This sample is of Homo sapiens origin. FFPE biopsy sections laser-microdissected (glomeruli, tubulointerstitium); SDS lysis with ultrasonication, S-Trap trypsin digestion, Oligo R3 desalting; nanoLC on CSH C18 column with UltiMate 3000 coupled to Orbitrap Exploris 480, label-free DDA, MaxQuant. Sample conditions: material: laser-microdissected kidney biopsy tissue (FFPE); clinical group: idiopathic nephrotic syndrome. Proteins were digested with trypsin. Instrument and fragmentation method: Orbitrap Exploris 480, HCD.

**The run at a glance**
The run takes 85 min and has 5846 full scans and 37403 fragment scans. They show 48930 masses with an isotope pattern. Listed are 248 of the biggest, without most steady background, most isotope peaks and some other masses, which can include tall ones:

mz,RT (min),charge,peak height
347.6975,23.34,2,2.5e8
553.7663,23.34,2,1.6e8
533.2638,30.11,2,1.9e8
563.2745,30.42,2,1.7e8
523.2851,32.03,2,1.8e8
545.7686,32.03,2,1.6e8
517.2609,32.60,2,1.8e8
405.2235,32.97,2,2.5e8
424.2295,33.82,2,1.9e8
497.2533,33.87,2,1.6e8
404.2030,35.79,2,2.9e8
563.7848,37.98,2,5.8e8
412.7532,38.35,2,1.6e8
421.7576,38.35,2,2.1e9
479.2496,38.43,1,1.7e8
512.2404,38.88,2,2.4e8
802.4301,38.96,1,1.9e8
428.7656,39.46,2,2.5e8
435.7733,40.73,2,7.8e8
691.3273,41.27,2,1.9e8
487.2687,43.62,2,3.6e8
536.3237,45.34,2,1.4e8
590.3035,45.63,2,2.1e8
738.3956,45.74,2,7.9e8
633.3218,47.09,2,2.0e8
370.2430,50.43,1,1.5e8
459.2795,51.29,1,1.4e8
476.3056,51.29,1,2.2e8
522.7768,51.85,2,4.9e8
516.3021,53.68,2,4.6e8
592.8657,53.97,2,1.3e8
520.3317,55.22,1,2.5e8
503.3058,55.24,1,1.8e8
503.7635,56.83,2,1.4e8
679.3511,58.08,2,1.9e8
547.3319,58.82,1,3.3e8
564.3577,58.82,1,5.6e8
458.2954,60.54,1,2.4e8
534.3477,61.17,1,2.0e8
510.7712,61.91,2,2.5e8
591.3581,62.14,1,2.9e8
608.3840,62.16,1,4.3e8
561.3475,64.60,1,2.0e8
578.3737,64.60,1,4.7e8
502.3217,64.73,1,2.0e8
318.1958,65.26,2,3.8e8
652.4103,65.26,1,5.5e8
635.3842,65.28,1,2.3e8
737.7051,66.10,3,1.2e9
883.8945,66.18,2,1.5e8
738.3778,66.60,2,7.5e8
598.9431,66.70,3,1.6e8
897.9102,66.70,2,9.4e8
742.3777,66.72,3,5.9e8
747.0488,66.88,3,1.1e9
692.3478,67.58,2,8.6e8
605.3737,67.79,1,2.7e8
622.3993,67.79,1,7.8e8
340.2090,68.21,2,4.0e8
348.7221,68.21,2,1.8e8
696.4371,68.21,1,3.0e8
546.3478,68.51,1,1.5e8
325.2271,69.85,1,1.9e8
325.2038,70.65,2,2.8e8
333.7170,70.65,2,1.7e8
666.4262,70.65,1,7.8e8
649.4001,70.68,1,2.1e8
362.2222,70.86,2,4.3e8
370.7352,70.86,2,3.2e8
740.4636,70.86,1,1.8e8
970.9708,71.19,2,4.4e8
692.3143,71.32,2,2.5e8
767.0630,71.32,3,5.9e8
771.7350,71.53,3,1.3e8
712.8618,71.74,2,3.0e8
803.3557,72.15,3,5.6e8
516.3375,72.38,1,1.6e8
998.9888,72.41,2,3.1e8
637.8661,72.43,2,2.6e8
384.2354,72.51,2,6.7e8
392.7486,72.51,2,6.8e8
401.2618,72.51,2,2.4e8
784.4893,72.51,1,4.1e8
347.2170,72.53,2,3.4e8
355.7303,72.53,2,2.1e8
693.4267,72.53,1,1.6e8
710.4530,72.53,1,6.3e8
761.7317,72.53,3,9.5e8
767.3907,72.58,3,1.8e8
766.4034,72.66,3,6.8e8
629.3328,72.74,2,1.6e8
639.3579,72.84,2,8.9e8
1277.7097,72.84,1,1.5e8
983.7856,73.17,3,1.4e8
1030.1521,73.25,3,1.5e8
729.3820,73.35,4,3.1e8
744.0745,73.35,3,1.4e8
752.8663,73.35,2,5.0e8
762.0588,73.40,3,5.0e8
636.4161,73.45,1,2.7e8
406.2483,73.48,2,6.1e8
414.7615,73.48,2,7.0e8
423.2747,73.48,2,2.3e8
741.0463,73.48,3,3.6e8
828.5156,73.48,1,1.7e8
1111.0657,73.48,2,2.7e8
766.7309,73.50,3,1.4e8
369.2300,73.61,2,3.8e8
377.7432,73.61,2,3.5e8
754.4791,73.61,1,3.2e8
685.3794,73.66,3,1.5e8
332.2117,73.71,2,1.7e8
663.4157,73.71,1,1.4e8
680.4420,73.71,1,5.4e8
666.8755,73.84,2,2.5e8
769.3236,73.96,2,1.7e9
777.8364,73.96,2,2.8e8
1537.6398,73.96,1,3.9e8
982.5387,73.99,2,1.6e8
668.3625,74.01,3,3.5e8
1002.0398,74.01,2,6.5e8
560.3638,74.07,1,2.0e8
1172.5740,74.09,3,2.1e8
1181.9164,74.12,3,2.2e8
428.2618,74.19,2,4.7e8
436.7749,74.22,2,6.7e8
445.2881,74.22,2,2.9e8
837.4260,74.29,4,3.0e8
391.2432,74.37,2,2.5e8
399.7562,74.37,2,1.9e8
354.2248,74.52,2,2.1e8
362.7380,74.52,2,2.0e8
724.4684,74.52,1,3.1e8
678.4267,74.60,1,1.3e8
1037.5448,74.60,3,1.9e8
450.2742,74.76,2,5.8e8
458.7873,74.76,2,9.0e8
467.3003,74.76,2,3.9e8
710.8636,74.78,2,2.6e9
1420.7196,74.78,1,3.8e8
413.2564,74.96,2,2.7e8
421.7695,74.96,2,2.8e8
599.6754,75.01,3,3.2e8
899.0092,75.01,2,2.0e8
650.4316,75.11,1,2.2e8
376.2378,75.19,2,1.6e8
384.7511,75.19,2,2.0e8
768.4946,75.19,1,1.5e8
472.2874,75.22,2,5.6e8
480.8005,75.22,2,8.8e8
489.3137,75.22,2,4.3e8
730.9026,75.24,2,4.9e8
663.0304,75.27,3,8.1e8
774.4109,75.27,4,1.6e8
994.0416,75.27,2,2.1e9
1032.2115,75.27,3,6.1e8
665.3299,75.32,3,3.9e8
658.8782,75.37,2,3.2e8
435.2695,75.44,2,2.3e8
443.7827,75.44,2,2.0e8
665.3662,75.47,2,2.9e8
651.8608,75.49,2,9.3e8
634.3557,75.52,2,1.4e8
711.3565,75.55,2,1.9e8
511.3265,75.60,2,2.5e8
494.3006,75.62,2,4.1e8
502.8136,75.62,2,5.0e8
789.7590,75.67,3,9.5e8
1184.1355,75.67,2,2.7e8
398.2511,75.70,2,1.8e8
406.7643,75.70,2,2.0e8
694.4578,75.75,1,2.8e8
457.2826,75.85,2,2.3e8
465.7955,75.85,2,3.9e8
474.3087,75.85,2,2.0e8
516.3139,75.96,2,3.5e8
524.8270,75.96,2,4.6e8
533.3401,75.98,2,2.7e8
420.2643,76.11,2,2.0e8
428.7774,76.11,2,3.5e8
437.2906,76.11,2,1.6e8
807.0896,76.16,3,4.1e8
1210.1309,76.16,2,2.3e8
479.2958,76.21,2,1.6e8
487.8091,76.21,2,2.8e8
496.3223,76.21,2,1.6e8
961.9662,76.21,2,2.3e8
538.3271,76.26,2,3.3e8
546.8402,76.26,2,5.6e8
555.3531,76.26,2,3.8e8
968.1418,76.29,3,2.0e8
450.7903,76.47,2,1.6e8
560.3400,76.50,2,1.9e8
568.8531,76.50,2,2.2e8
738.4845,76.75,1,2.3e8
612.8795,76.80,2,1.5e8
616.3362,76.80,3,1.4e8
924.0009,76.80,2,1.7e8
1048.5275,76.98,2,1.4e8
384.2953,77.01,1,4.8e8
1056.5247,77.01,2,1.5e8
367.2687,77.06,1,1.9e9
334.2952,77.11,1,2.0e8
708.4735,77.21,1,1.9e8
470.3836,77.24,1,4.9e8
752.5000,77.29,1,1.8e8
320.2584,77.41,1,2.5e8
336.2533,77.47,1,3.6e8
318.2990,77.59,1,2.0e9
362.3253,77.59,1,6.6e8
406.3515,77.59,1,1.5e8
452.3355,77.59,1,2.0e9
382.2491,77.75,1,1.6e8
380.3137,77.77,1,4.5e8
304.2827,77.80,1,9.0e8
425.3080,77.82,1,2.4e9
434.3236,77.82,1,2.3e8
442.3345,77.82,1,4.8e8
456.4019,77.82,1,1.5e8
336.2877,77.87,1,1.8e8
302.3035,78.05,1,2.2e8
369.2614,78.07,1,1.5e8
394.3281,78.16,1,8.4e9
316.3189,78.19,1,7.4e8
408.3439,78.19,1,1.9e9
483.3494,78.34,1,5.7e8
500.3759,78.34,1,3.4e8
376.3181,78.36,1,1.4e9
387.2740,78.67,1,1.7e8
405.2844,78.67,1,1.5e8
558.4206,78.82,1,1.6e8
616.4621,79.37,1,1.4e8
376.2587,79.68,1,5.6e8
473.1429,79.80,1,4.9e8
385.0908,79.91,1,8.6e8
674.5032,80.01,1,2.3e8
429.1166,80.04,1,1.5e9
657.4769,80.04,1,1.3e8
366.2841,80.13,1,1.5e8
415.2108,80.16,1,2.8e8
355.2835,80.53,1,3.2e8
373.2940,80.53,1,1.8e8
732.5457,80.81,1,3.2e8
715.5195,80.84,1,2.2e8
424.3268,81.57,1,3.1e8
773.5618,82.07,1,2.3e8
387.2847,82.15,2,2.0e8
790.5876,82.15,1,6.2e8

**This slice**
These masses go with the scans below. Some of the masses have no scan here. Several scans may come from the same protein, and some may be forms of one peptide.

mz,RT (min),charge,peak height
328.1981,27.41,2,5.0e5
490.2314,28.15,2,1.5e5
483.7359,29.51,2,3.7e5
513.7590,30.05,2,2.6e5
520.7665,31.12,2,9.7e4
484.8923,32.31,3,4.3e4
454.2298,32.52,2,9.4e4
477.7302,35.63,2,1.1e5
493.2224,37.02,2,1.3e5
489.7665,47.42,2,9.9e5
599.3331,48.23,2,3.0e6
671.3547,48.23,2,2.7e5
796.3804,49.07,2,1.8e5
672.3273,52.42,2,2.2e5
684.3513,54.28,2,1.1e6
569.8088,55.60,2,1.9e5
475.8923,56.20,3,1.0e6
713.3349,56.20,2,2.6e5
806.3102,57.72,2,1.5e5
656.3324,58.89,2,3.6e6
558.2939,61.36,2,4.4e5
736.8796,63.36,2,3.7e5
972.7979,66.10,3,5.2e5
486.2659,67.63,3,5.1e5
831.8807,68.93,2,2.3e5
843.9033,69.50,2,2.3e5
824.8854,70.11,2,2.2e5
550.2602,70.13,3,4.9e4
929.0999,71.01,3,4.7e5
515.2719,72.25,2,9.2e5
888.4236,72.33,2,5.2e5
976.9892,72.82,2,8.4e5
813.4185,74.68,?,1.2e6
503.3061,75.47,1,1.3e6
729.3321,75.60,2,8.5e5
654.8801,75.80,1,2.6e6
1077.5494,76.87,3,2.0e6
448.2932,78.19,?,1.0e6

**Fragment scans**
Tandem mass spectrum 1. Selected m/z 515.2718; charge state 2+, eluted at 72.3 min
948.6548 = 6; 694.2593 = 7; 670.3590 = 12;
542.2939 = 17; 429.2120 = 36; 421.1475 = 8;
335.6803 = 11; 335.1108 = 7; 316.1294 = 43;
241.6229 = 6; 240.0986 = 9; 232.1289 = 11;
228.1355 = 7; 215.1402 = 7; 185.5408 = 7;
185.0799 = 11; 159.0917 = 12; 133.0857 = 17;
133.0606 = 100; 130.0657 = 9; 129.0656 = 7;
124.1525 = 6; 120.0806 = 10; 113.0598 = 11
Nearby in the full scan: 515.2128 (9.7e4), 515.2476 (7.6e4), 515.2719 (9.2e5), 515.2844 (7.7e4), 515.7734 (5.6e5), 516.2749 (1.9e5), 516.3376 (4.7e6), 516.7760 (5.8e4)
What each peak is: {"133.0606": "y1", "159.0917": "immonium W", "228.1355": "internal QV", "232.1289": "y2", "316.1294": "b2", "429.2120": "b3", "542.2939": "b4", "670.3590": "b5"}
Leading candidate: WELLQQVN (prob. 0.99)
Source protein: Keratin, type II cytoskeletal 1b (KRT77, Q7Z794) (or a close relative), a common contaminant

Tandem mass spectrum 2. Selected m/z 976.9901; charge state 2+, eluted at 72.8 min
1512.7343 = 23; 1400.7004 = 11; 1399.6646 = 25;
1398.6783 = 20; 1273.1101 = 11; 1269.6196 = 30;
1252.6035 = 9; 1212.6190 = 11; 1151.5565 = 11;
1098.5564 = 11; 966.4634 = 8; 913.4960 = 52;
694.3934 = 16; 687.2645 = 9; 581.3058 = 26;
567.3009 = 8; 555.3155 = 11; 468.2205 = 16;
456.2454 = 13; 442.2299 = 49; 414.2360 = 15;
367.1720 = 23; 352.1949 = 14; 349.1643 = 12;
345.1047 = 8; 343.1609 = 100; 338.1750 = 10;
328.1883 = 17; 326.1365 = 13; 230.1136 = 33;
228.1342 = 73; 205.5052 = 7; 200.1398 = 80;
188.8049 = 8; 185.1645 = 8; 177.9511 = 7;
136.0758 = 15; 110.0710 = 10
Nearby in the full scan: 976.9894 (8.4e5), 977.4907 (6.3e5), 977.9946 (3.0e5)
What each peak is: {"200.1398": "a2", "228.1342": "b2", "328.1883": "internal EVV", "343.1609": "internal NEV", "442.2299": "internal NEVV", "456.2454": "b4", "555.3155": "b5", "581.3058": "y5", "966.4634": "y8", "1252.6035": "y10-NH3", "1269.6196": "y10", "1398.6783": "y11"}
Leading candidate: LNEVVEFRC[Carbamidomethyl]QPGFVMK (prob. 0.85)
Source protein: Complement receptor type 1 (CR1, P17927)

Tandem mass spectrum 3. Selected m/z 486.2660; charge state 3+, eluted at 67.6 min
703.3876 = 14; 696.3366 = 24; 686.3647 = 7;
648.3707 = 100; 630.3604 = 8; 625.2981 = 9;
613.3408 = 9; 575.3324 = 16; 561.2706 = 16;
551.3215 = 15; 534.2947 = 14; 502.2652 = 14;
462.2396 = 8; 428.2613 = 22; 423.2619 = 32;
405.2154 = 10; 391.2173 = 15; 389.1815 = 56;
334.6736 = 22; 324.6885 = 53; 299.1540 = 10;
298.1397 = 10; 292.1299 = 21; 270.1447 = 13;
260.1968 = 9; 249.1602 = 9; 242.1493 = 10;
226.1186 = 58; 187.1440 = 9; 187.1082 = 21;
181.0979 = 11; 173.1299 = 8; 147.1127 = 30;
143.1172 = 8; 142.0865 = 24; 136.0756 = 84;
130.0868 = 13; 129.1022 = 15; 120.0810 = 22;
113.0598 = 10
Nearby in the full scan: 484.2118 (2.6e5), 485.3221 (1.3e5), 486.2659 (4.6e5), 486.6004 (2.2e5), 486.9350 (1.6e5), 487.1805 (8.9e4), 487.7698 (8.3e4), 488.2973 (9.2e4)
What each peak is: {"120.0810": "immonium F", "129.1022": "y1-H2O", "130.0868": "y1-NH3", "136.0756": "immonium Y", "147.1127": "y1", "226.1186": "internal PQ", "260.1968": "y2", "292.1299": "b2", "324.6885": "y5^2+", "389.1815": "internal PQY", "405.2154": "b6^2+", "423.2619": "y3", "502.2652": "internal LPQY", "534.2947": "y4-NH3", "551.3215": "y4", "625.2981": "b4", "648.3707": "y5", "696.3366": "b5"}
Leading candidate: YQK[Carboxymethyl]FALPQYLK (prob. 0.75)
Source protein: Alpha-S2-casein (CSN1S2, P02663, Bos taurus), a common contaminant, if the peptide is right

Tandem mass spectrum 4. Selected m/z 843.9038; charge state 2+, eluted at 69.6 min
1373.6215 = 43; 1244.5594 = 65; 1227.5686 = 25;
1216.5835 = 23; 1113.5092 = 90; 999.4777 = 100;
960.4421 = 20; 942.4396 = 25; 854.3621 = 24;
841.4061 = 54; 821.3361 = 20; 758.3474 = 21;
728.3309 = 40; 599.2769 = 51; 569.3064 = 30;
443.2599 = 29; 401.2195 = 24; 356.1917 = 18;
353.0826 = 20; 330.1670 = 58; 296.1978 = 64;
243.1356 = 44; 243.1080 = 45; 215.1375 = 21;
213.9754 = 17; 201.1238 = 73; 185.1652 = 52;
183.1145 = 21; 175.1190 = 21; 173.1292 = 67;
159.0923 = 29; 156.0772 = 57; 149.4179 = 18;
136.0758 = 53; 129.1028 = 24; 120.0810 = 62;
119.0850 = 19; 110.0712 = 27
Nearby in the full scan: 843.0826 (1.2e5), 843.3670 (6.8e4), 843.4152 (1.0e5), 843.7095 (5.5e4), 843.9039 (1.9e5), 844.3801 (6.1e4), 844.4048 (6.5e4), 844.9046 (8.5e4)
What each peak is: {"110.0712": "immonium H", "156.0772": "y1", "173.1292": "a2", "183.1145": "b2-H2O", "201.1238": "b2", "215.1375": "internal TL", "243.1080": "y2", "243.1356": "internal IE", "296.1978": "b3-H2O", "330.1670": "internal SIE", "356.1917": "y3", "599.2769": "y5", "728.3309": "y6", "841.4061": "y7", "942.4396": "y8", "999.4777": "y9", "1113.5092": "y10", "1244.5594": "y11", "1373.6215": "y12"}
Leading candidate: ISIEMNGTLEDQLSH (prob. 0.99)
Source protein: Alpha-actinin-4 (ACTN4, O43707)

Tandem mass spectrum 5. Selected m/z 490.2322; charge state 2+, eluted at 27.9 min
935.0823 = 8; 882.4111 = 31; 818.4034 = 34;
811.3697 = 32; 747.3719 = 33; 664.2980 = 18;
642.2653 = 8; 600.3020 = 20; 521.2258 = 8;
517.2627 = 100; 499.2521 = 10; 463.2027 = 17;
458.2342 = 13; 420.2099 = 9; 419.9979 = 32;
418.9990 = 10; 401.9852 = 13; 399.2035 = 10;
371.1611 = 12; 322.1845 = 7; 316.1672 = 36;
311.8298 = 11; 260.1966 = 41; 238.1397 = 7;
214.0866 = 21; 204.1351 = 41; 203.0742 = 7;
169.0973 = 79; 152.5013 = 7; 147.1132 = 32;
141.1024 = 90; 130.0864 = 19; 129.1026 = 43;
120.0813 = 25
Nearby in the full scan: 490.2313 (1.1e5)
What each peak is: {"120.0813": "immonium F", "129.1026": "y1-H2O", "130.0864": "y1-NH3", "141.1024": "a2", "147.1132": "y1", "169.0973": "b2", "204.1351": "y2", "316.1672": "b3", "399.2035": "b4-CH4SO", "420.2099": "y4", "458.2342": "p-CH4SO^2+", "463.2027": "b4", "499.2521": "y5-H2O", "517.2627": "y5", "600.3020": "y6-CH4SO", "664.2980": "y6", "747.3719": "y7-CH4SO", "811.3697": "y7", "818.4034": "y8-CH4SO", "882.4111": "y8"}
Leading candidate: PAFM[Oxidation]PSEGK (prob. 0.99)
Source protein: Alpha-actinin-4 (ACTN4, O43707) (or a close relative)

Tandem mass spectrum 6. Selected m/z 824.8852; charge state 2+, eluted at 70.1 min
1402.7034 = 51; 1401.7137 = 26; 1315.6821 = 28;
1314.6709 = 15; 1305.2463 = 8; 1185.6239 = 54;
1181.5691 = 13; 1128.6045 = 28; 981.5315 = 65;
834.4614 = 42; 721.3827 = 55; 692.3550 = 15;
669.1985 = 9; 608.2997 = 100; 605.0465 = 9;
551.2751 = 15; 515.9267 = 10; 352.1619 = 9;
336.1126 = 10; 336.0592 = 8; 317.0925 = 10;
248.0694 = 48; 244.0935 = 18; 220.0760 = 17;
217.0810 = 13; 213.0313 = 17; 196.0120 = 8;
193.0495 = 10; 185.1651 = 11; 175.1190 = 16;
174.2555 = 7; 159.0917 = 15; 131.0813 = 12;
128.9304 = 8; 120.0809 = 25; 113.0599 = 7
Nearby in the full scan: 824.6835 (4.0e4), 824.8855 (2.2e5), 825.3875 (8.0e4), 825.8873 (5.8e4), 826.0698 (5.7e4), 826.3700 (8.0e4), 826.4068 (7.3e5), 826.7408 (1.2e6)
What each peak is: {"120.0809": "immonium F", "175.1190": "y1", "217.0810": "internal SE", "220.0760": "a2", "248.0694": "b2", "317.0925": "b3-H2O", "551.2751": "y5", "608.2997": "y6", "692.3550": "y13-H2O^2+", "721.3827": "y7", "834.4614": "y8", "981.5315": "y9", "1128.6045": "y10", "1185.6239": "y11", "1314.6709": "y12", "1401.7137": "y13"}
Leading candidate: SC[Carbamidomethyl]SEGFFLIGSTTSR (prob. 0.99)
Source protein: C4b-binding protein alpha chain (C4BPA, P04003)

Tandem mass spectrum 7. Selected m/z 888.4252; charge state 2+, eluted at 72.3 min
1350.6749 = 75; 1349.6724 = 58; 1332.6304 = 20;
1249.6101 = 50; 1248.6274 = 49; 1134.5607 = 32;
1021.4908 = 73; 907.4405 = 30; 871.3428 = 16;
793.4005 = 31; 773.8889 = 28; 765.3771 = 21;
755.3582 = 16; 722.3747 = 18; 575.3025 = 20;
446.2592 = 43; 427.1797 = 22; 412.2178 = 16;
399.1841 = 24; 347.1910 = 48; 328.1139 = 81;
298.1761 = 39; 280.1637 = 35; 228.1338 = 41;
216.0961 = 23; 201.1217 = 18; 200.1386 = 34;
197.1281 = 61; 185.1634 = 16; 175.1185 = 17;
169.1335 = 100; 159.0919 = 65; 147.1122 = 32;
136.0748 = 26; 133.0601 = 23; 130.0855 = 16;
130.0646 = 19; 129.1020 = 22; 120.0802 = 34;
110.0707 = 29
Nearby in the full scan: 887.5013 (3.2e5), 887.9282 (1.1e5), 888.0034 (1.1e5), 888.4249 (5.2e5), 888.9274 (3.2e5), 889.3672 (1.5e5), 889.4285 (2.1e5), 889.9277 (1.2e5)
What each peak is: {"120.0802": "immonium F", "129.1020": "y1-H2O", "130.0855": "y1-NH3", "147.1122": "y1", "169.1335": "internal PV-CO", "197.1281": "internal PV", "200.1386": "internal NL-CO", "201.1217": "internal VT", "216.0961": "internal TN", "228.1338": "internal NL", "280.1637": "internal PVT-H2O", "298.1761": "internal PVT", "328.1139": "b3", "347.1910": "y3", "399.1841": "a4", "412.2178": "internal PVTN", "427.1797": "b4", "446.2592": "y4", "575.3025": "y5", "722.3747": "y6", "755.3582": "b7", "793.4005": "y7", "907.4405": "y8", "1021.4908": "y9", "1134.5607": "y10", "1248.6274": "y11", "1332.6304": "y12-NH3", "1349.6724": "y12", "1350.6749": "y12 iso1"}
Leading candidate: DDPVTNLNNAFEVAEK (prob. 0.99)
Source protein: Alpha-actinin-4 (ACTN4, O43707)

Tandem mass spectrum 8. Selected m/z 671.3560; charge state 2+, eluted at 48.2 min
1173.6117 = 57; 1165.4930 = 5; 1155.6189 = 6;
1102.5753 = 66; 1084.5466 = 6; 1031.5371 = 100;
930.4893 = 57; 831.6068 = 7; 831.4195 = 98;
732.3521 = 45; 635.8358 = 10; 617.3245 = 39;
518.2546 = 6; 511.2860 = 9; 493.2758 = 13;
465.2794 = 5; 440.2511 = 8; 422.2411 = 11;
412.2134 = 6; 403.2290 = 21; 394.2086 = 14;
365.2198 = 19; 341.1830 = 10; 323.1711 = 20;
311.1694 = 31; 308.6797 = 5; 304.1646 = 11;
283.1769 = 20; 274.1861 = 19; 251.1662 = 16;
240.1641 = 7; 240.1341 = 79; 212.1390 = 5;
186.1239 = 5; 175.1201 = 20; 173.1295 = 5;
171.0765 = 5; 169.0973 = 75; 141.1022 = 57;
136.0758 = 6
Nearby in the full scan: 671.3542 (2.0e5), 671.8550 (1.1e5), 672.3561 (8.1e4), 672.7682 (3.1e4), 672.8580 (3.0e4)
What each peak is: {"141.1022": "a2", "169.0973": "b2", "175.1201": "y1", "212.1390": "a3", "240.1341": "b3", "274.1861": "y2", "283.1769": "a4", "311.1694": "b4", "341.1830": "internal PAAT", "394.2086": "b5-H2O", "403.2290": "y3", "440.2511": "internal PAATV", "493.2758": "b6-H2O", "511.2860": "b6", "518.2546": "y4", "617.3245": "y5", "635.8358": "y12^2+", "732.3521": "y6", "831.4195": "y7", "930.4893": "y8", "1031.5371": "y9", "1102.5753": "y10", "1173.6117": "y11"}
Leading candidate: APAATVVDVDEVR (prob. 0.99)
Source protein: Podocin (NPHS2, Q9NP85)

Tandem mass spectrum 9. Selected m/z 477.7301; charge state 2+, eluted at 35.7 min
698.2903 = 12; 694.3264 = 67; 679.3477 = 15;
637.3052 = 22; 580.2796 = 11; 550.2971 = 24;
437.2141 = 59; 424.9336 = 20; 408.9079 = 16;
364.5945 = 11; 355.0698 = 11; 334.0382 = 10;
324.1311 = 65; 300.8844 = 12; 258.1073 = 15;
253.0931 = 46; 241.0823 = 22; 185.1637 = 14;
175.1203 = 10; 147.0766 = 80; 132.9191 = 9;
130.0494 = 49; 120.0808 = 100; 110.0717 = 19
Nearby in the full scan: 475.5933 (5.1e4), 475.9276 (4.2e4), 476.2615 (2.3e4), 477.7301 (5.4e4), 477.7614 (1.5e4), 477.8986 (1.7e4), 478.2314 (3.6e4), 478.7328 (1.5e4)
What each peak is: {"110.0717": "immonium H", "130.0494": "y1-NH3", "147.0766": "y1", "253.0931": "b2", "258.1073": "y2-H2O", "324.1311": "b3", "437.2141": "b4", "550.2971": "b5", "679.3477": "b6"}
Leading candidate: DHALLEEQ (prob. 0.99)
Source protein: Alpha-actinin-4 (ACTN4, O43707)

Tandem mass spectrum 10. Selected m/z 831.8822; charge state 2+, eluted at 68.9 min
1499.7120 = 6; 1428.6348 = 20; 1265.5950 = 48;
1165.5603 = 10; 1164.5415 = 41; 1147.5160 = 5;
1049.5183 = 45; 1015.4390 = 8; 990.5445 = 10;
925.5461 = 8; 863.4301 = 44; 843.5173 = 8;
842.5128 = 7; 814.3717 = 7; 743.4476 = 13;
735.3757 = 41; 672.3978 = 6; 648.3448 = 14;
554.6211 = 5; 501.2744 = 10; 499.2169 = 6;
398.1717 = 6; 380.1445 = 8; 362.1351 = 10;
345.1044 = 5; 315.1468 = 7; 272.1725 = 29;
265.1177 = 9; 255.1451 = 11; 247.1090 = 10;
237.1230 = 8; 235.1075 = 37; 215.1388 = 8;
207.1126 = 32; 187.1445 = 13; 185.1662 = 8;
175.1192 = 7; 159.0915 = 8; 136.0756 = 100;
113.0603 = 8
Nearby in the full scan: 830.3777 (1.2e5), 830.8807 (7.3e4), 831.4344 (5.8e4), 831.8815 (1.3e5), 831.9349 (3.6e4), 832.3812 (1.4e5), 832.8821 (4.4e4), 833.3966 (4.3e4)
What each peak is: {"136.0756": "immonium Y", "159.0915": "immonium W", "175.1192": "y1", "207.1126": "a2", "235.1075": "b2", "237.1230": "internal YT-CO", "247.1090": "internal YT-H2O", "255.1451": "y2-NH3", "265.1177": "internal YT", "272.1725": "y2", "315.1468": "internal WQ", "362.1351": "internal YTD-H2O", "380.1445": "internal YTD", "398.1717": "b3", "499.2169": "b4", "501.2744": "y4", "648.3448": "y5", "735.3757": "y6", "863.4301": "y7", "1049.5183": "y8", "1147.5160": "y9-NH3", "1164.5415": "y9", "1265.5950": "y10", "1428.6348": "y11", "1499.7120": "y12"}
Leading candidate: YAYTDWQSFTQPR (prob. 0.99)
Source protein: Desmocollin-1 (DSC1, Q08554), a common contaminant

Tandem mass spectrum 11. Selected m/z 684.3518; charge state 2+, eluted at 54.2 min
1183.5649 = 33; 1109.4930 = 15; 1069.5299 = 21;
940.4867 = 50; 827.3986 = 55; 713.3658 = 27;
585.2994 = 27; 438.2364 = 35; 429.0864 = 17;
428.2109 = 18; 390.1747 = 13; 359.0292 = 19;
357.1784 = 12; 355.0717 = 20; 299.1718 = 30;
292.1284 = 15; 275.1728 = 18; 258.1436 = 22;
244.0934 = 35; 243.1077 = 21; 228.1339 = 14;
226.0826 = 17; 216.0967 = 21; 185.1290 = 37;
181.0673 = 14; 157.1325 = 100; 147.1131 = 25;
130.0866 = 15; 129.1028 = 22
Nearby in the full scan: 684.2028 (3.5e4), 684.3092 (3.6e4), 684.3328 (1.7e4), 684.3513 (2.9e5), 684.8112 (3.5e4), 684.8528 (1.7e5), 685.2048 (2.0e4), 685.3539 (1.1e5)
What each peak is: {"129.1028": "y1-H2O", "130.0866": "y1-NH3", "147.1131": "y1", "157.1325": "a2", "185.1290": "b2", "216.0967": "internal NE-CO", "226.0826": "internal NE-H2O", "228.1339": "internal LN", "243.1077": "internal NQ", "244.0934": "internal NE", "258.1436": "y2-NH3", "275.1728": "y2", "292.1284": "internal YQ", "299.1718": "b3", "357.1784": "y5^2+", "390.1747": "internal NQF", "428.2109": "b4", "438.2364": "y3", "585.2994": "y4", "713.3658": "y5", "827.3986": "y6", "940.4867": "y7", "1069.5299": "y8", "1183.5649": "y9"}
Leading candidate: ALNEINQFYQK (prob. 0.99)
Source protein: Alpha-S2-casein (CSN1S2, P02663, Bos taurus), a common contaminant

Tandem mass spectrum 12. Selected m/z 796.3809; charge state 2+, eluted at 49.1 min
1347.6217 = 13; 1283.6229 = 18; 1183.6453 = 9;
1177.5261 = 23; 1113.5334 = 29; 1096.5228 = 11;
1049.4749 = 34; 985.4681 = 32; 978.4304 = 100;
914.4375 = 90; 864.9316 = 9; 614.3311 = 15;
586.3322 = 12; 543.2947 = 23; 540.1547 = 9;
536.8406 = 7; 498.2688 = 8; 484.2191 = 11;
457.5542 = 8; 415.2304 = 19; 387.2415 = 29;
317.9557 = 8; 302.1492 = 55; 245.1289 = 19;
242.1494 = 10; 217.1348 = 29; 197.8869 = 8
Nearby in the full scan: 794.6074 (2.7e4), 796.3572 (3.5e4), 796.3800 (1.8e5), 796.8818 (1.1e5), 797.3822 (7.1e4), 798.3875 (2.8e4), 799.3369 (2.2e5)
What each peak is: {"217.1348": "a2", "242.1494": "internal IQ", "245.1289": "b2", "302.1492": "b3", "387.2415": "a4", "415.2304": "b4", "543.2947": "b5", "586.3322": "a6", "614.3311": "b6", "978.4304": "y9", "1049.4749": "y10", "1177.5261": "y11", "1347.6217": "y13"}
Leading candidate: PFGIQAP[Oxidation]GGTSQMER (prob. 0.75); or PFGIQAPGGTSQM[Oxidation]ER (prob. 0.15)
The fragments leave the site open.
Source protein: Isoform 2 of Synaptopodin (SYNPO, Q8N3V7-2) (or a close relative)

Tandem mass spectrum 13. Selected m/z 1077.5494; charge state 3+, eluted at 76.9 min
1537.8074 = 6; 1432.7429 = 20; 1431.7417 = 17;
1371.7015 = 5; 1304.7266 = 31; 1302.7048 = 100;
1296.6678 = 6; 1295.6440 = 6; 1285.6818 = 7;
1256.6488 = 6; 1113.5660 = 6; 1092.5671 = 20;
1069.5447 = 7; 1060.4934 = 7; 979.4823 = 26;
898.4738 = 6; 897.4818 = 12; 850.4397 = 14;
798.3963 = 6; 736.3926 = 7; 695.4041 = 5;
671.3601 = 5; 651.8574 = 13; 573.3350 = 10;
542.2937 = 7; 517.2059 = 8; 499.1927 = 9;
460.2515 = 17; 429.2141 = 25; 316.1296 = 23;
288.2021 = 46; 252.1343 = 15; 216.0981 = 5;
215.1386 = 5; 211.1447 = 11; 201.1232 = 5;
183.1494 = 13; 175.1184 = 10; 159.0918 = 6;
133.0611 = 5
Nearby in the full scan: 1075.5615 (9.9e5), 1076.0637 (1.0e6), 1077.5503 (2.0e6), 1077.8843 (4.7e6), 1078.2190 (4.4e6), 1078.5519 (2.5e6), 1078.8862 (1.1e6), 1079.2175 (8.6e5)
Relative to scan 1, this peptide measures about 2201.10 Da heavier. Recurring here: that scan's b2, b3 and b4.
What each peak is: {"159.0918": "immonium W", "175.1184": "y1", "183.1494": "internal PL-CO", "211.1447": "internal PL", "216.0981": "internal NT", "288.2021": "y2", "316.1296": "b2", "429.2141": "b3", "460.2515": "y4", "542.2937": "b4", "573.3350": "y5", "651.8574": "y11^2+", "736.3926": "y6", "850.4397": "y7", "897.4818": "b7", "979.4823": "y8", "1092.5671": "y9", "1285.6818": "y11-NH3", "1302.7048": "y11", "1431.7417": "y12", "1432.7429": "y12 iso1"}
Leading candidate: WELLQQVNTSTGTNNLEPLLENYIGDLR (prob. 0.99)
Source protein: Keratin, type II cytoskeletal 1b (KRT77, Q7Z794) (or a close relative), a common contaminant

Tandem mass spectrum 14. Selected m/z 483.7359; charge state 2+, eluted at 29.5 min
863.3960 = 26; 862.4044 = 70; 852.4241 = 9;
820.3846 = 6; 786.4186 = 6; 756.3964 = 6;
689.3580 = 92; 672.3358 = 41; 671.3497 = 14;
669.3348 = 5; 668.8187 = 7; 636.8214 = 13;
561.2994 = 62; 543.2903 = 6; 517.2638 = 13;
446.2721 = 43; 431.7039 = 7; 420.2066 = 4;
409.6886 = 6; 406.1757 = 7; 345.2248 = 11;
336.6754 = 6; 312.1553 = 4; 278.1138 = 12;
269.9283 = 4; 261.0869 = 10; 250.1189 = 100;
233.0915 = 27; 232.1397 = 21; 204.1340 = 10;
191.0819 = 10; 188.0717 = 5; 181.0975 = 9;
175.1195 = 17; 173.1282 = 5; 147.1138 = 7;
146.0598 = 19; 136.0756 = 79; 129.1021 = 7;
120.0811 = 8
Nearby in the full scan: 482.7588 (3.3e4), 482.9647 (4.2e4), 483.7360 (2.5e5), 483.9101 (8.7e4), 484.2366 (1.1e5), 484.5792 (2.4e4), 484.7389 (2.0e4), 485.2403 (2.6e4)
What each peak is: {"136.0756": "immonium Y", "175.1195": "y1", "232.1397": "y2", "250.1189": "a2", "261.0869": "b2-NH3", "278.1138": "b2", "345.2248": "y3", "406.1757": "b3", "446.2721": "y4", "543.2903": "y5-H2O", "561.2994": "y5", "671.3497": "y6-H2O", "672.3358": "y6-NH3", "689.3580": "y6", "852.4241": "y7"}
Leading candidate: NYQDTIGR (prob. 0.99)
Source protein: Vimentin (VIM, P08670)

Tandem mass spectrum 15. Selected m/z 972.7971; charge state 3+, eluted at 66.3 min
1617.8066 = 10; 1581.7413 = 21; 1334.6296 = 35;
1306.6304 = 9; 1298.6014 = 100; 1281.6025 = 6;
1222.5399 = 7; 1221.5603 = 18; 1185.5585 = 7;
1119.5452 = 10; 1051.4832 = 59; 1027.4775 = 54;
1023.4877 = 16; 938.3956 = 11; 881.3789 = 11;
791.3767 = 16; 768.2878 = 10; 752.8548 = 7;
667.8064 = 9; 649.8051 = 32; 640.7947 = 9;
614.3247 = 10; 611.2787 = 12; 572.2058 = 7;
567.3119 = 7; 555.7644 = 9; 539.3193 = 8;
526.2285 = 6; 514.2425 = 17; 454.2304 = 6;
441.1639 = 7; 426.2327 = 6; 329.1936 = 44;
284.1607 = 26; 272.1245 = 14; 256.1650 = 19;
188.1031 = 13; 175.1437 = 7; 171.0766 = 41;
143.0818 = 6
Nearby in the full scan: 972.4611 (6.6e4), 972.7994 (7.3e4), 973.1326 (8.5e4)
What each peak is: {"272.1245": "y4-H2O^2+", "426.2327": "b7^2+", "526.2285": "y8^2+", "611.2787": "y10^2+", "640.7947": "b11-H2O^2+", "649.8051": "b11^2+", "752.8548": "y13^2+", "791.3767": "b14-NH3^2+", "1221.5603": "y10", "1281.6025": "b11-NH3", "1298.6014": "b11", "1581.7413": "b14-NH3"}
Leading candidate: GTFIEFRNGM[Dioxidation]LNVSPIGRSC[Carbamidomethyl]SQEER (prob. 0.30)
Source protein: Phosphomannomutase 2 (PMM2, O15305), if the peptide is right

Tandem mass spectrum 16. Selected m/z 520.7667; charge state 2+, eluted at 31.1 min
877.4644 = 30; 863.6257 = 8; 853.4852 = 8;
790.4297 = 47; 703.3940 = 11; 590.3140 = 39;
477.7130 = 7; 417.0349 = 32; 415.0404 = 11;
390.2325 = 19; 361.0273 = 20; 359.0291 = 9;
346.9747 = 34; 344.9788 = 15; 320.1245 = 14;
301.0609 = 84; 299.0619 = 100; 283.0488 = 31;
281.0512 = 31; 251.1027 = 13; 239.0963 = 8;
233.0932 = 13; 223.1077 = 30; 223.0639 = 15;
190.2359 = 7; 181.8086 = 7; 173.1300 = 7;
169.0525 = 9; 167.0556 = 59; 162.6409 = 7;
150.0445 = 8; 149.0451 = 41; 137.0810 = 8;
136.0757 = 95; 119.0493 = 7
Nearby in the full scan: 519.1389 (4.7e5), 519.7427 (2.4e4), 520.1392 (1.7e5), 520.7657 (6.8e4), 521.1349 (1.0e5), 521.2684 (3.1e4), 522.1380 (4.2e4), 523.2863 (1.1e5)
What each peak is: {"136.0757": "immonium Y", "137.0810": "immonium Y iso1", "223.1077": "a2", "233.0932": "b2-H2O", "251.1027": "b2", "320.1245": "b3-H2O", "390.2325": "y4", "590.3140": "y6", "703.3940": "y7", "790.4297": "y8", "877.4644": "y9"}
Leading candidate: YSSLAEAASK[Methyl] (prob. 0.25); or YSSLAE[Methyl]AASK (prob. 0.05)
The fragments leave the site open.
Source protein: Carbonic anhydrase 1 (CA1, P00915), if the peptide is right

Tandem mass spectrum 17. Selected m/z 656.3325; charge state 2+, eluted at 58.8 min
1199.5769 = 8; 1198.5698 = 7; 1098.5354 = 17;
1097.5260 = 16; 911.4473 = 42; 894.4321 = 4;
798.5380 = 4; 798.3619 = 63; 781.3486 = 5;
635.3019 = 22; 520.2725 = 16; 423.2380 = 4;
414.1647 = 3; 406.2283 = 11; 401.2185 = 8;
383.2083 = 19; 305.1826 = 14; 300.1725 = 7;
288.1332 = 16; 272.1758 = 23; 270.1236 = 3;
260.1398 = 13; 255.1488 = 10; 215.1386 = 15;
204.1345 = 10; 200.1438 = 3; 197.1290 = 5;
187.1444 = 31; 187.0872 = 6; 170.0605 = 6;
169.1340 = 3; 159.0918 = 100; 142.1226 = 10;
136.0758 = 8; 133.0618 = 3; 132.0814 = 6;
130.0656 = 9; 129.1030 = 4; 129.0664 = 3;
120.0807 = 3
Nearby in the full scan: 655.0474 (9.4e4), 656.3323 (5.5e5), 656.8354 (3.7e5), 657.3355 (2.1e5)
What each peak is: {"129.1030": "y1-H2O", "136.0758": "immonium Y", "159.0918": "immonium W", "187.1444": "a2", "197.1290": "b2-H2O", "204.1345": "y2", "215.1386": "b2", "260.1398": "internal TW-CO", "270.1236": "internal TW-H2O", "272.1758": "internal WL-CO", "288.1332": "internal TW", "300.1725": "internal WL", "305.1826": "y3", "383.2083": "b3-H2O", "401.2185": "b3", "406.2283": "y4", "520.2725": "y5", "635.3019": "y6", "798.3619": "y7", "911.4473": "y8", "1097.5260": "y9", "1098.5354": "y9 iso1", "1198.5698": "y10", "1199.5769": "y10 iso1"}
Leading candidate: ITWLYDNTTGK (prob. 0.99)
Source protein: Protein-glutamine gamma-glutamyltransferase E (TGM3, Q08188)

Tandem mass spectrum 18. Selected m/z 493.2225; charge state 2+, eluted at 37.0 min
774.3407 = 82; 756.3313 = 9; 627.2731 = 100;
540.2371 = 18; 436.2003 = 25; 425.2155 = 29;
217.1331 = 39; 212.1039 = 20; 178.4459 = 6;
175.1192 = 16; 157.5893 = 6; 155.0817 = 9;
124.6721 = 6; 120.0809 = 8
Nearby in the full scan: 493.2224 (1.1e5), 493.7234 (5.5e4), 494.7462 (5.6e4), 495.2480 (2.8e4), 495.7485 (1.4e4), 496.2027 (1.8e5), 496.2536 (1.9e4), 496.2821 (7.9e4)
What each peak is: {"120.0809": "immonium F", "155.0817": "internal GP", "175.1192": "y1", "212.1039": "b3", "425.2155": "y3", "436.2003": "y7^2+", "540.2371": "y4", "627.2731": "y5", "756.3313": "y6-H2O", "774.3407": "y6"}
Leading candidate: GGPFSDSYR (prob. 0.99)
Source protein: Carbonic anhydrase 1 (CA1, P00915)

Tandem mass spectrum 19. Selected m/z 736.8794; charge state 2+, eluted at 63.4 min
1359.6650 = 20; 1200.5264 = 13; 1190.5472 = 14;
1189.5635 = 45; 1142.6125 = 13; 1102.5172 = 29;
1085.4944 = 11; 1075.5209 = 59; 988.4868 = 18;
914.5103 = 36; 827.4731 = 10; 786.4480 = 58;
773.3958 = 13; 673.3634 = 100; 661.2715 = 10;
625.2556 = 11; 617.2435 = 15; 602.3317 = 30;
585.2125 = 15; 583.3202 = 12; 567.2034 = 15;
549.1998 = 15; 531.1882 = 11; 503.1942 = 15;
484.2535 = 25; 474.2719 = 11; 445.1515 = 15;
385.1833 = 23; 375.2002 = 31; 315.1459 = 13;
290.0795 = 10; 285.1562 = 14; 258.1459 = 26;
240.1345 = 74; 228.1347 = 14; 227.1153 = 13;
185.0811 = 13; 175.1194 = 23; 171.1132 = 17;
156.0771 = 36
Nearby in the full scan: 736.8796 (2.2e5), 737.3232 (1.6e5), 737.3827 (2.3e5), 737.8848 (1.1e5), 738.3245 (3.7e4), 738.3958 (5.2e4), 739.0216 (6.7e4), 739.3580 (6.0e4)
What each peak is: {"171.1132": "b2", "175.1194": "y1", "228.1347": "internal LN", "285.1562": "internal GLN", "290.0795": "internal C[Carbamidomethyl]Q[Deamidated]", "375.2002": "y3", "474.2719": "y4", "602.3317": "y5", "673.3634": "y6", "786.4480": "y7", "1075.5209": "y9", "1189.5635": "y10", "1359.6650": "y12"}
Leading candidate: IGLNC[Carbamidomethyl]Q[Deamidated]LAQVAER (prob. 0.55); or IGLN[Deamidated]C[Carbamidomethyl]QLAQVAER (prob. 0.45)
The fragments leave the site open.
Source protein: Beta-galactosidase (lacZ, P00722, Escherichia coli)

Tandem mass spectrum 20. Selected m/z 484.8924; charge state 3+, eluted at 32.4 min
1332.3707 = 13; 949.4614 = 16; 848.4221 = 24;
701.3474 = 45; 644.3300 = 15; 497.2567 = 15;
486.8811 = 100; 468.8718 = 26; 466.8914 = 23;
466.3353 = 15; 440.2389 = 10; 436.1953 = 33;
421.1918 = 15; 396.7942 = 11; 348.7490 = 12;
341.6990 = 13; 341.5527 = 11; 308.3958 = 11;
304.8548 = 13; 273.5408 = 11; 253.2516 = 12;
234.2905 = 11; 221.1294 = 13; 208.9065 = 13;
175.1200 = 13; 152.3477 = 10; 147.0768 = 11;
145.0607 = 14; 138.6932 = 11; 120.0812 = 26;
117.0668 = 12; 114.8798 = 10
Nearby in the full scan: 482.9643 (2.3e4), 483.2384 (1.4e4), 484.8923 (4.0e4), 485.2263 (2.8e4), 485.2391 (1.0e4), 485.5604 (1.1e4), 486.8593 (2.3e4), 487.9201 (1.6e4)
What each peak is: {"117.0668": "a2", "120.0812": "immonium F", "145.0607": "b2", "175.1200": "y1", "440.2389": "y3", "497.2567": "y4", "644.3300": "y5", "701.3474": "y6", "848.4221": "y7", "949.4614": "y8"}
Leading candidate: GSSSGQTFGFGQHR (prob. 0.99)
Source protein: Filaggrin-2 (FLG2, Q5D862), a common contaminant

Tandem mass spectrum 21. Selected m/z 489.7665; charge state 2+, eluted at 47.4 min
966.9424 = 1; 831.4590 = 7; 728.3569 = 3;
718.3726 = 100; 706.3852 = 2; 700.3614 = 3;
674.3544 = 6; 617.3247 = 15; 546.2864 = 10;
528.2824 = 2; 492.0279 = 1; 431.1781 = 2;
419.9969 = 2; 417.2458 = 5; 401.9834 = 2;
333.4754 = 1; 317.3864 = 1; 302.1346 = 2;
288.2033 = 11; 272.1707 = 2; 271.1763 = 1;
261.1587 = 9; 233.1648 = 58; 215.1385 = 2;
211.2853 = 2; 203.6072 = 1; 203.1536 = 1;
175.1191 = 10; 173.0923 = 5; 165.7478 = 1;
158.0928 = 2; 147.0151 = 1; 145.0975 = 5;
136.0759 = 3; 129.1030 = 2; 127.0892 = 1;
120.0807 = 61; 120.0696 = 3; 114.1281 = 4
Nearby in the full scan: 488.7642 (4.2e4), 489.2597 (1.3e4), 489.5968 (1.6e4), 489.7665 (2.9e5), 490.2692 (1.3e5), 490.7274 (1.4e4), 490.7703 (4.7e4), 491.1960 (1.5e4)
What each peak is: {"120.0807": "immonium F", "145.0975": "internal TA-CO", "158.0928": "y1-NH3", "173.0923": "internal TA", "175.1191": "y1", "215.1385": "internal IT", "233.1648": "a2", "261.1587": "b2", "271.1763": "y2-NH3", "288.2033": "y2", "302.1346": "internal TAE", "417.2458": "y3", "431.1781": "internal TAEE", "528.2824": "y4-H2O", "546.2864": "y4", "617.3247": "y5", "700.3614": "y6-H2O", "718.3726": "y6", "831.4590": "y7"}
Leading candidate: FITAEELR (prob. 0.99)
Source protein: Alpha-actinin-4 (ACTN4, O43707)

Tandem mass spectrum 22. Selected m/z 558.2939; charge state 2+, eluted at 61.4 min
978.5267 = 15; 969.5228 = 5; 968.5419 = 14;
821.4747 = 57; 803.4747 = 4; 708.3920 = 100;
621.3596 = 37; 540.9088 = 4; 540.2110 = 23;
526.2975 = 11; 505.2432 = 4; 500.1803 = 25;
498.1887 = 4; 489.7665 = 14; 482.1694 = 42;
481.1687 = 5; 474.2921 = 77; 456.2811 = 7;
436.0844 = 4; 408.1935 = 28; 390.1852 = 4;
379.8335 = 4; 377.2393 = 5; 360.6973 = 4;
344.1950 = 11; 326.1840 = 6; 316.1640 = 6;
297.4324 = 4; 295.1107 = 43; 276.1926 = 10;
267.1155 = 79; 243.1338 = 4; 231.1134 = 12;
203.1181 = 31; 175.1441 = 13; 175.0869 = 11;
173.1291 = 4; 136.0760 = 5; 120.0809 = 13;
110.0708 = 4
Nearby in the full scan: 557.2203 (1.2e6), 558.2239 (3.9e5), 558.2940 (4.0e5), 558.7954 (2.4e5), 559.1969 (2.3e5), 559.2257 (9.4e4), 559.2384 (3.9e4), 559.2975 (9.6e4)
What each peak is: no assignments
Leading candidate: none found

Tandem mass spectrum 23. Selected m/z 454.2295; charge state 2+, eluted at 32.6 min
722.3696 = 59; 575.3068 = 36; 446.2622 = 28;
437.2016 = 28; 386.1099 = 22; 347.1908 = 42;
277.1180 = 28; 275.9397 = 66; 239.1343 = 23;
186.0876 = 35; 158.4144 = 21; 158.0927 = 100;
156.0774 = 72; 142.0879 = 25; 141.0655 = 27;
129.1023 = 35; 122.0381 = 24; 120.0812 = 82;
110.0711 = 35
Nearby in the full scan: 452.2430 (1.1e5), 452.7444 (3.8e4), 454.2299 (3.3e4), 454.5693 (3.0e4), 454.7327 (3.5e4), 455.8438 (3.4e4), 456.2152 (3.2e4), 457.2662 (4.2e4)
Compared with scan 7, this peptide measures about 868.39 Da lighter. The peaks in common include that scan's y3, y4, y5 and y6.
What each peak is: {"120.0812": "immonium F", "129.1023": "y1-H2O", "158.0927": "a2", "186.0876": "b2", "277.1180": "internal FE", "347.1908": "y3", "446.2622": "y4", "575.3068": "y5", "722.3696": "y6"}
Leading candidate: NAFEVAEK (prob. 0.99)
Source protein: Alpha-actinin-4 (ACTN4, O43707)

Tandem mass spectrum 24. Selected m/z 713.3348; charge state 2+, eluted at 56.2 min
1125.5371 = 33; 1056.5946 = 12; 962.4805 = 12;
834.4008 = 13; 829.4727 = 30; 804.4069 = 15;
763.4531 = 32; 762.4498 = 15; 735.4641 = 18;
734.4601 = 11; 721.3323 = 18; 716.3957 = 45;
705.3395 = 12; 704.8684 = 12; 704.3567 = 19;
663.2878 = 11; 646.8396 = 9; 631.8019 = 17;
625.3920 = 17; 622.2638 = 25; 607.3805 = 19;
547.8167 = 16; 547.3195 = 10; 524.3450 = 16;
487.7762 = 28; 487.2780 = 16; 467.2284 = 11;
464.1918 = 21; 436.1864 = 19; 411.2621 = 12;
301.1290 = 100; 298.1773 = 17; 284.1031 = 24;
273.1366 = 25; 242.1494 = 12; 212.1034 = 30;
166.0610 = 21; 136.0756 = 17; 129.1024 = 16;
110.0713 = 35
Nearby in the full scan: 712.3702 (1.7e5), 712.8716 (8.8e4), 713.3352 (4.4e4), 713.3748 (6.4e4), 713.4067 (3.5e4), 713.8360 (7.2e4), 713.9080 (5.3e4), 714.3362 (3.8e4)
What each peak is: {"110.0713": "immonium H", "129.1024": "y1-H2O", "136.0756": "immonium Y", "242.1494": "internal QL", "273.1366": "a2", "301.1290": "b2", "436.1864": "y3", "464.1918": "b3", "622.2638": "y4", "631.8019": "y9^2+", "705.3395": "b5", "721.3323": "y5", "804.4069": "b6", "962.4805": "y7", "1125.5371": "y8"}
Leading candidate: YHYQLVWC[Carbamidomethyl]Q[Deamidated]K (prob. 0.99)
Source protein: Beta-galactosidase (lacZ, P00722, Escherichia coli)

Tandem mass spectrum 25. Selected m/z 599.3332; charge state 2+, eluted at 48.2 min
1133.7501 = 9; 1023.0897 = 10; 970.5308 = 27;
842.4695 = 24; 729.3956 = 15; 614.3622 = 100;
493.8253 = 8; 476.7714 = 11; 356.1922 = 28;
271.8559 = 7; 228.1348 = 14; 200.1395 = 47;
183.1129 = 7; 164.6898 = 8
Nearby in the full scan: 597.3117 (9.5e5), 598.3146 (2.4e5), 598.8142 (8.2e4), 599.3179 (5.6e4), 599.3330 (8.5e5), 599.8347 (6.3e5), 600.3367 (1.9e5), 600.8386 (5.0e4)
What each peak is: {"200.1395": "a2", "228.1348": "b2", "356.1922": "b3", "476.7714": "y9-H2O^2+", "729.3956": "y7", "842.4695": "y8", "970.5308": "y9"}
Leading candidate: LNQLRASEPGL (prob. 0.80)
Source protein: Heat shock protein 75 kDa, mitochondrial (TRAP1, Q12931), if the peptide is right

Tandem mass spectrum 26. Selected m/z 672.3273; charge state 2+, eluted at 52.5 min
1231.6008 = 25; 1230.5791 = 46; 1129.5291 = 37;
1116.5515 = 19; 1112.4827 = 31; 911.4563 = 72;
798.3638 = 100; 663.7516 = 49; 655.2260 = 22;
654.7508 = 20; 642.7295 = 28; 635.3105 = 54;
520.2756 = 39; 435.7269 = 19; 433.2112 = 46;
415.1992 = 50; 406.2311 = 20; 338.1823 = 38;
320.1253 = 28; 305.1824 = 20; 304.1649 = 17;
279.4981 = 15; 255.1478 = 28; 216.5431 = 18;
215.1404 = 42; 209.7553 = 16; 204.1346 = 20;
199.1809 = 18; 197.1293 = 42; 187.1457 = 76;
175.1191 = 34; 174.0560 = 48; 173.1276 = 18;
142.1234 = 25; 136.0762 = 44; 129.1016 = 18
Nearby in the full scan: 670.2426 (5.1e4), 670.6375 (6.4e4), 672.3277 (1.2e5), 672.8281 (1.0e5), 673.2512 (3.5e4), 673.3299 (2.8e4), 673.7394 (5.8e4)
Compared with scan 17, this peptide measures about 31.99 Da heavier. The peaks in common include scan 17's b2, y2, y3, y4, y5, y6, y7 and y8. Moved by the same mass: scan 17's b3 to 433.2112, y9 to 1129.5291, y10 to 1230.5791.
What each peak is: {"129.1016": "y1-H2O", "136.0762": "immonium Y", "187.1457": "a2", "197.1293": "b2-H2O", "204.1346": "y2", "215.1404": "b2", "305.1824": "y3", "320.1253": "internal TW[Dioxidation]", "406.2311": "y4", "415.1992": "b3-H2O", "433.2112": "b3", "520.2756": "y5", "635.3105": "y6", "798.3638": "y7", "911.4563": "y8", "1112.4827": "y9-NH3", "1129.5291": "y9", "1230.5791": "y10"}
Leading candidate: ITW[Dioxidation]LYDNTTGK (prob. 0.90)
Source protein: Protein-glutamine gamma-glutamyltransferase E (TGM3, Q08188)

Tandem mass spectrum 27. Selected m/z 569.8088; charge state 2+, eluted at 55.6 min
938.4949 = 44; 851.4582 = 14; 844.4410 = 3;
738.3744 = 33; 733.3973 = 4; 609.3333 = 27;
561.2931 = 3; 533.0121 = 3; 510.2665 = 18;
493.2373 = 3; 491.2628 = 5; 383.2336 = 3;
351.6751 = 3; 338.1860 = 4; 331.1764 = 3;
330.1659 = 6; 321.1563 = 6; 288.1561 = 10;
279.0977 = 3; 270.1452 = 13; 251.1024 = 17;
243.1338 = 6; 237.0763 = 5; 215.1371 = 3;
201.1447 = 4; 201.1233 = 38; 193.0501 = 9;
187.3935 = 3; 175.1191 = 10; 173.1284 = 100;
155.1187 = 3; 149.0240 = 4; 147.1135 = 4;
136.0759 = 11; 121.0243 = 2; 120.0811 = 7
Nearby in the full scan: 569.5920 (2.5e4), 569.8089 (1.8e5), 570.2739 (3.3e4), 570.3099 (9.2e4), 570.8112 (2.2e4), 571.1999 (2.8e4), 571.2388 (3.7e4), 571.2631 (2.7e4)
What each peak is: {"136.0759": "immonium Y", "173.1284": "a2", "175.1191": "y1", "201.1233": "b2", "215.1371": "internal LE-CO", "243.1338": "internal LE", "270.1452": "b3-H2O", "288.1561": "b3", "321.1563": "y2-NH3", "330.1659": "internal SLE", "338.1860": "y2", "383.2336": "b4-H2O", "493.2373": "y4-NH3", "510.2665": "y4", "561.2931": "p-NH3^2+", "609.3333": "y5", "738.3744": "y6", "851.4582": "y7", "938.4949": "y8"}
Leading candidate: SLSLEVATYR (prob. 0.99)
Source protein: Nestin (NES, P48681)

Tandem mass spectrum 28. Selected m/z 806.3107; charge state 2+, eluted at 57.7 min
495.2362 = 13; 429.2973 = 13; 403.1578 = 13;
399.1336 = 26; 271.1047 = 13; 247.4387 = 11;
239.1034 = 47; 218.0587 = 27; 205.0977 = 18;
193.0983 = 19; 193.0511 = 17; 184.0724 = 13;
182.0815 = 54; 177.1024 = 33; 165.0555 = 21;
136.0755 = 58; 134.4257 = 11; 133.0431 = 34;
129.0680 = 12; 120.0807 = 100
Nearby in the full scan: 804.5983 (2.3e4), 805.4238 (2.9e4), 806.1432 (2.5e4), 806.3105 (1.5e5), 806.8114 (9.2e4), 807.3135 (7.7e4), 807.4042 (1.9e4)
What each peak is: no assignments
Leading candidate: no confident match

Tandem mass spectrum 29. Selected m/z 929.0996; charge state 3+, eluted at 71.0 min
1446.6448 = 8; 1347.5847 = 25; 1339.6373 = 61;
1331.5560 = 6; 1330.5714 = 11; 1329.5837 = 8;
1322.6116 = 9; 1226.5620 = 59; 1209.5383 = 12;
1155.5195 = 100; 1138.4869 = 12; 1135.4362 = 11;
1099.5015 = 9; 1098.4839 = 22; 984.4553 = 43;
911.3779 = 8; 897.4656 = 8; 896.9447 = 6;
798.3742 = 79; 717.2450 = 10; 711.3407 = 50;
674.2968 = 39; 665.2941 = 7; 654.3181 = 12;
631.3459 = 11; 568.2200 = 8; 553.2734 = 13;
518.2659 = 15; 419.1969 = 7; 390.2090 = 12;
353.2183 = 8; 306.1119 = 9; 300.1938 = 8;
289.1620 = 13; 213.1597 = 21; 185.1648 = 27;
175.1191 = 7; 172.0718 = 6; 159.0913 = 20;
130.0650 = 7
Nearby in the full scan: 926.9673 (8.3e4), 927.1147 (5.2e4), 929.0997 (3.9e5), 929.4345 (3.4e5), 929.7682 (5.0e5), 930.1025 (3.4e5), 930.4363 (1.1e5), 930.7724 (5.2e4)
What each peak is: {"159.0913": "immonium W", "172.0718": "internal NG", "175.1191": "y1", "185.1648": "a2", "213.1597": "b2", "289.1620": "y3", "300.1938": "b3", "306.1119": "internal SAM[Oxidation]", "353.2183": "b4-H2O", "390.2090": "y4", "419.1969": "internal LSAM[Oxidation]", "518.2659": "b5", "553.2734": "y5", "631.3459": "b6", "654.3181": "y6", "711.3407": "y7", "798.3742": "y8", "984.4553": "y9", "1138.4869": "y11-NH3", "1155.5195": "y11", "1209.5383": "y12-NH3", "1226.5620": "y12", "1322.6116": "y13-NH3", "1329.5837": "b13-H2O", "1330.5714": "b13-NH3", "1339.6373": "y13", "1347.5847": "b13", "1446.6448": "b14"}
Leading candidate: VLSAM[Oxidation]INSNDDNGVLAGNWSGTYTGGR (prob. 0.99)
Source protein: Protein-glutamine gamma-glutamyltransferase E (TGM3, Q08188)

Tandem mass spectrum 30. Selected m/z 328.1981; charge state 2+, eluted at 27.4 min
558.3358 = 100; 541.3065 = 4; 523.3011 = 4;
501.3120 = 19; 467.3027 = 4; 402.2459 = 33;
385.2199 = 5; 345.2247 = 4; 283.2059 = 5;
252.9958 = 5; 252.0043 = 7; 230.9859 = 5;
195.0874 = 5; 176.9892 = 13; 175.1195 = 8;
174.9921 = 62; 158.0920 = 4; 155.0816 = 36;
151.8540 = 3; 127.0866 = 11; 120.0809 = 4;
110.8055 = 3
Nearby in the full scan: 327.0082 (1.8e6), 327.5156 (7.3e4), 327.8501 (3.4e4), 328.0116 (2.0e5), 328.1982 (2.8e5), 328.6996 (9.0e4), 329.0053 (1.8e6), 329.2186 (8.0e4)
What each peak is: {"127.0866": "a2", "155.0816": "b2", "158.0920": "y1-NH3", "175.1195": "y1", "345.2247": "y3", "385.2199": "y4-NH3", "402.2459": "y4", "501.3120": "y5", "541.3065": "y6-NH3", "558.3358": "y6"}
Leading candidate: PGVGGLR (prob. 0.90)

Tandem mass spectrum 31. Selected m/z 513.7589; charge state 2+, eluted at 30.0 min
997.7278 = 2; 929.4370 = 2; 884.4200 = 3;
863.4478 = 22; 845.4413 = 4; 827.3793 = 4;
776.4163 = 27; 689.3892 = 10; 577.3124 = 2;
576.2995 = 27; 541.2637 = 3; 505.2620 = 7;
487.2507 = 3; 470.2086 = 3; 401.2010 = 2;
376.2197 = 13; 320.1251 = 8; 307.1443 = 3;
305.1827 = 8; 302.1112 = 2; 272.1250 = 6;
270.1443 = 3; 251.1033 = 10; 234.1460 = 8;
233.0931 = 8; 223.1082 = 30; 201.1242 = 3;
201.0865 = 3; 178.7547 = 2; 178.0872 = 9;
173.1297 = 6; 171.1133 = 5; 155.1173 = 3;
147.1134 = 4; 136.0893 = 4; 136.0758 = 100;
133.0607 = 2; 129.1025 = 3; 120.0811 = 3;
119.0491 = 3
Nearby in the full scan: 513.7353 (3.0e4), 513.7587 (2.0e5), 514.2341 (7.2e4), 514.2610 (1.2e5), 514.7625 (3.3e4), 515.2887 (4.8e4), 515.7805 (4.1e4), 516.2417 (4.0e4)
What each peak is: {"129.1025": "y1-H2O", "136.0758": "immonium Y", "147.1134": "y1", "173.1297": "internal SL-CO", "201.0865": "internal AE", "201.1242": "internal SL", "223.1082": "a2", "233.0931": "b2-H2O", "234.1460": "y2", "251.1033": "b2", "272.1250": "internal AEA", "305.1827": "y3", "320.1251": "b3-H2O", "376.2197": "y4", "401.2010": "internal SLAE", "487.2507": "y5-H2O", "505.2620": "y5", "576.2995": "y6", "689.3892": "y7", "776.4163": "y8", "845.4413": "y9-H2O", "863.4478": "y9"}
Leading candidate: YSSLAEAASK (prob. 0.99)
Source protein: Carbonic anhydrase 1 (CA1, P00915)

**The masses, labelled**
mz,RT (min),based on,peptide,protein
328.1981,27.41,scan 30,PGVGGLR,-
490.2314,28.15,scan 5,PAFM[Oxidation]PSEGK,ACTN4 (or a close relative)
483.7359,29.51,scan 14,NYQDTIGR,VIM
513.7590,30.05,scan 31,YSSLAEAASK,CA1
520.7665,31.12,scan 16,YSSLAEAASK[Methyl] (only a guess),"CA1, if the peptide is right"
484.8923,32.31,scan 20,GSSSGQTFGFGQHR,"FLG2, a contaminant"
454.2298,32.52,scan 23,NAFEVAEK,ACTN4
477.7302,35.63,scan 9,DHALLEEQ,ACTN4
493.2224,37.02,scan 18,GGPFSDSYR,CA1
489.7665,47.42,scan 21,FITAEELR,ACTN4
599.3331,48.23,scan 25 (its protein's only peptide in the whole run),LNQLRASEPGL (uncertain),"TRAP1, if the peptide is right (rests on one peptide)"
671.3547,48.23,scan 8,APAATVVDVDEVR,NPHS2
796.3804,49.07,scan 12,PFGIQAP[Oxidation]GGTSQMER (site uncertain),SYNPO (or a close relative)
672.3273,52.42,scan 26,ITW[Dioxidation]LYDNTTGK,TGM3
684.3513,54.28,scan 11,ALNEINQFYQK,"CSN1S2 of Bos taurus, a contaminant"
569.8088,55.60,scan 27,SLSLEVATYR,NES
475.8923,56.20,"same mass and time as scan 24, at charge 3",YHYQLVWC[Carbamidomethyl]Q[Deamidated]K,lacZ
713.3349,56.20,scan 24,YHYQLVWC[Carbamidomethyl]Q[Deamidated]K,lacZ
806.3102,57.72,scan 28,unassigned,-
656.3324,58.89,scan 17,ITWLYDNTTGK,TGM3
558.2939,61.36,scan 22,unassigned,-
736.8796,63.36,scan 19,IGLNC[Carbamidomethyl]Q[Deamidated]LAQVAER (site uncertain),lacZ
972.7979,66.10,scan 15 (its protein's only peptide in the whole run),GTFIEFRNGM[Dioxidation]LNVSPIGRSC[Carbamidomethyl]SQEER (only a guess),"PMM2, if the peptide is right (rests on one peptide)"
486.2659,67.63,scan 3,YQK[Carboxymethyl]FALPQYLK (uncertain),"CSN1S2 of Bos taurus, a contaminant, if the peptide is right"
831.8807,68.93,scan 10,YAYTDWQSFTQPR,"DSC1, a contaminant"
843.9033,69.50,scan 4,ISIEMNGTLEDQLSH,ACTN4
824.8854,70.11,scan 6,SC[Carbamidomethyl]SEGFFLIGSTTSR,C4BPA
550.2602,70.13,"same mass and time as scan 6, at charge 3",SC[Carbamidomethyl]SEGFFLIGSTTSR,C4BPA
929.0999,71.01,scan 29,VLSAM[Oxidation]INSNDDNGVLAGNWSGTYTGGR,TGM3
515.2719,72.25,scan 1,WELLQQVN,"KRT77 (or a close relative), a contaminant"
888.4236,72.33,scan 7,DDPVTNLNNAFEVAEK,ACTN4
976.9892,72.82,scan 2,LNEVVEFRC[Carbamidomethyl]QPGFVMK,CR1
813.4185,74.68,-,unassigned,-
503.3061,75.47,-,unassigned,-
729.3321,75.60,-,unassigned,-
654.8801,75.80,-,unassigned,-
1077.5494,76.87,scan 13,WELLQQVNTSTGTNNLEPLLENYIGDLR,"KRT77 (or a close relative), a contaminant"
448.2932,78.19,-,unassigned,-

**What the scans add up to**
- Scans 1 and 13: 2 peptides of Keratin, type II cytoskeletal 1b (KRT77, Q7Z794), a common contaminant. These scans cover residues 196-223 of its 578 residues.
- Scans 4, 5, 7, 9, 21 and 23: 6 peptides of Alpha-actinin-4 (ACTN4, O43707). These scans cover residues 218-233, 370-378, 634-641, 675-689 and 861-868 of its 911 residues. 1 of the peptides could also come from a close relative.
- Scans 17, 26 and 29: 2 peptides of Protein-glutamine gamma-glutamyltransferase E (TGM3, Q08188). These scans cover residues 219-245 and 398-408 of its 693 residues.
- Scans 18 and 31: 2 peptides of Carbonic anhydrase 1 (CA1, P00915). These scans cover residues 82-90 and 129-138 of its 261 residues. Scan 16 may belong here too.
- Scans 19 and 24: 2 peptides of Beta-galactosidase (lacZ, P00722, Escherichia coli). These scans cover residues 883-895 and 1015-1024 of its 1024 residues.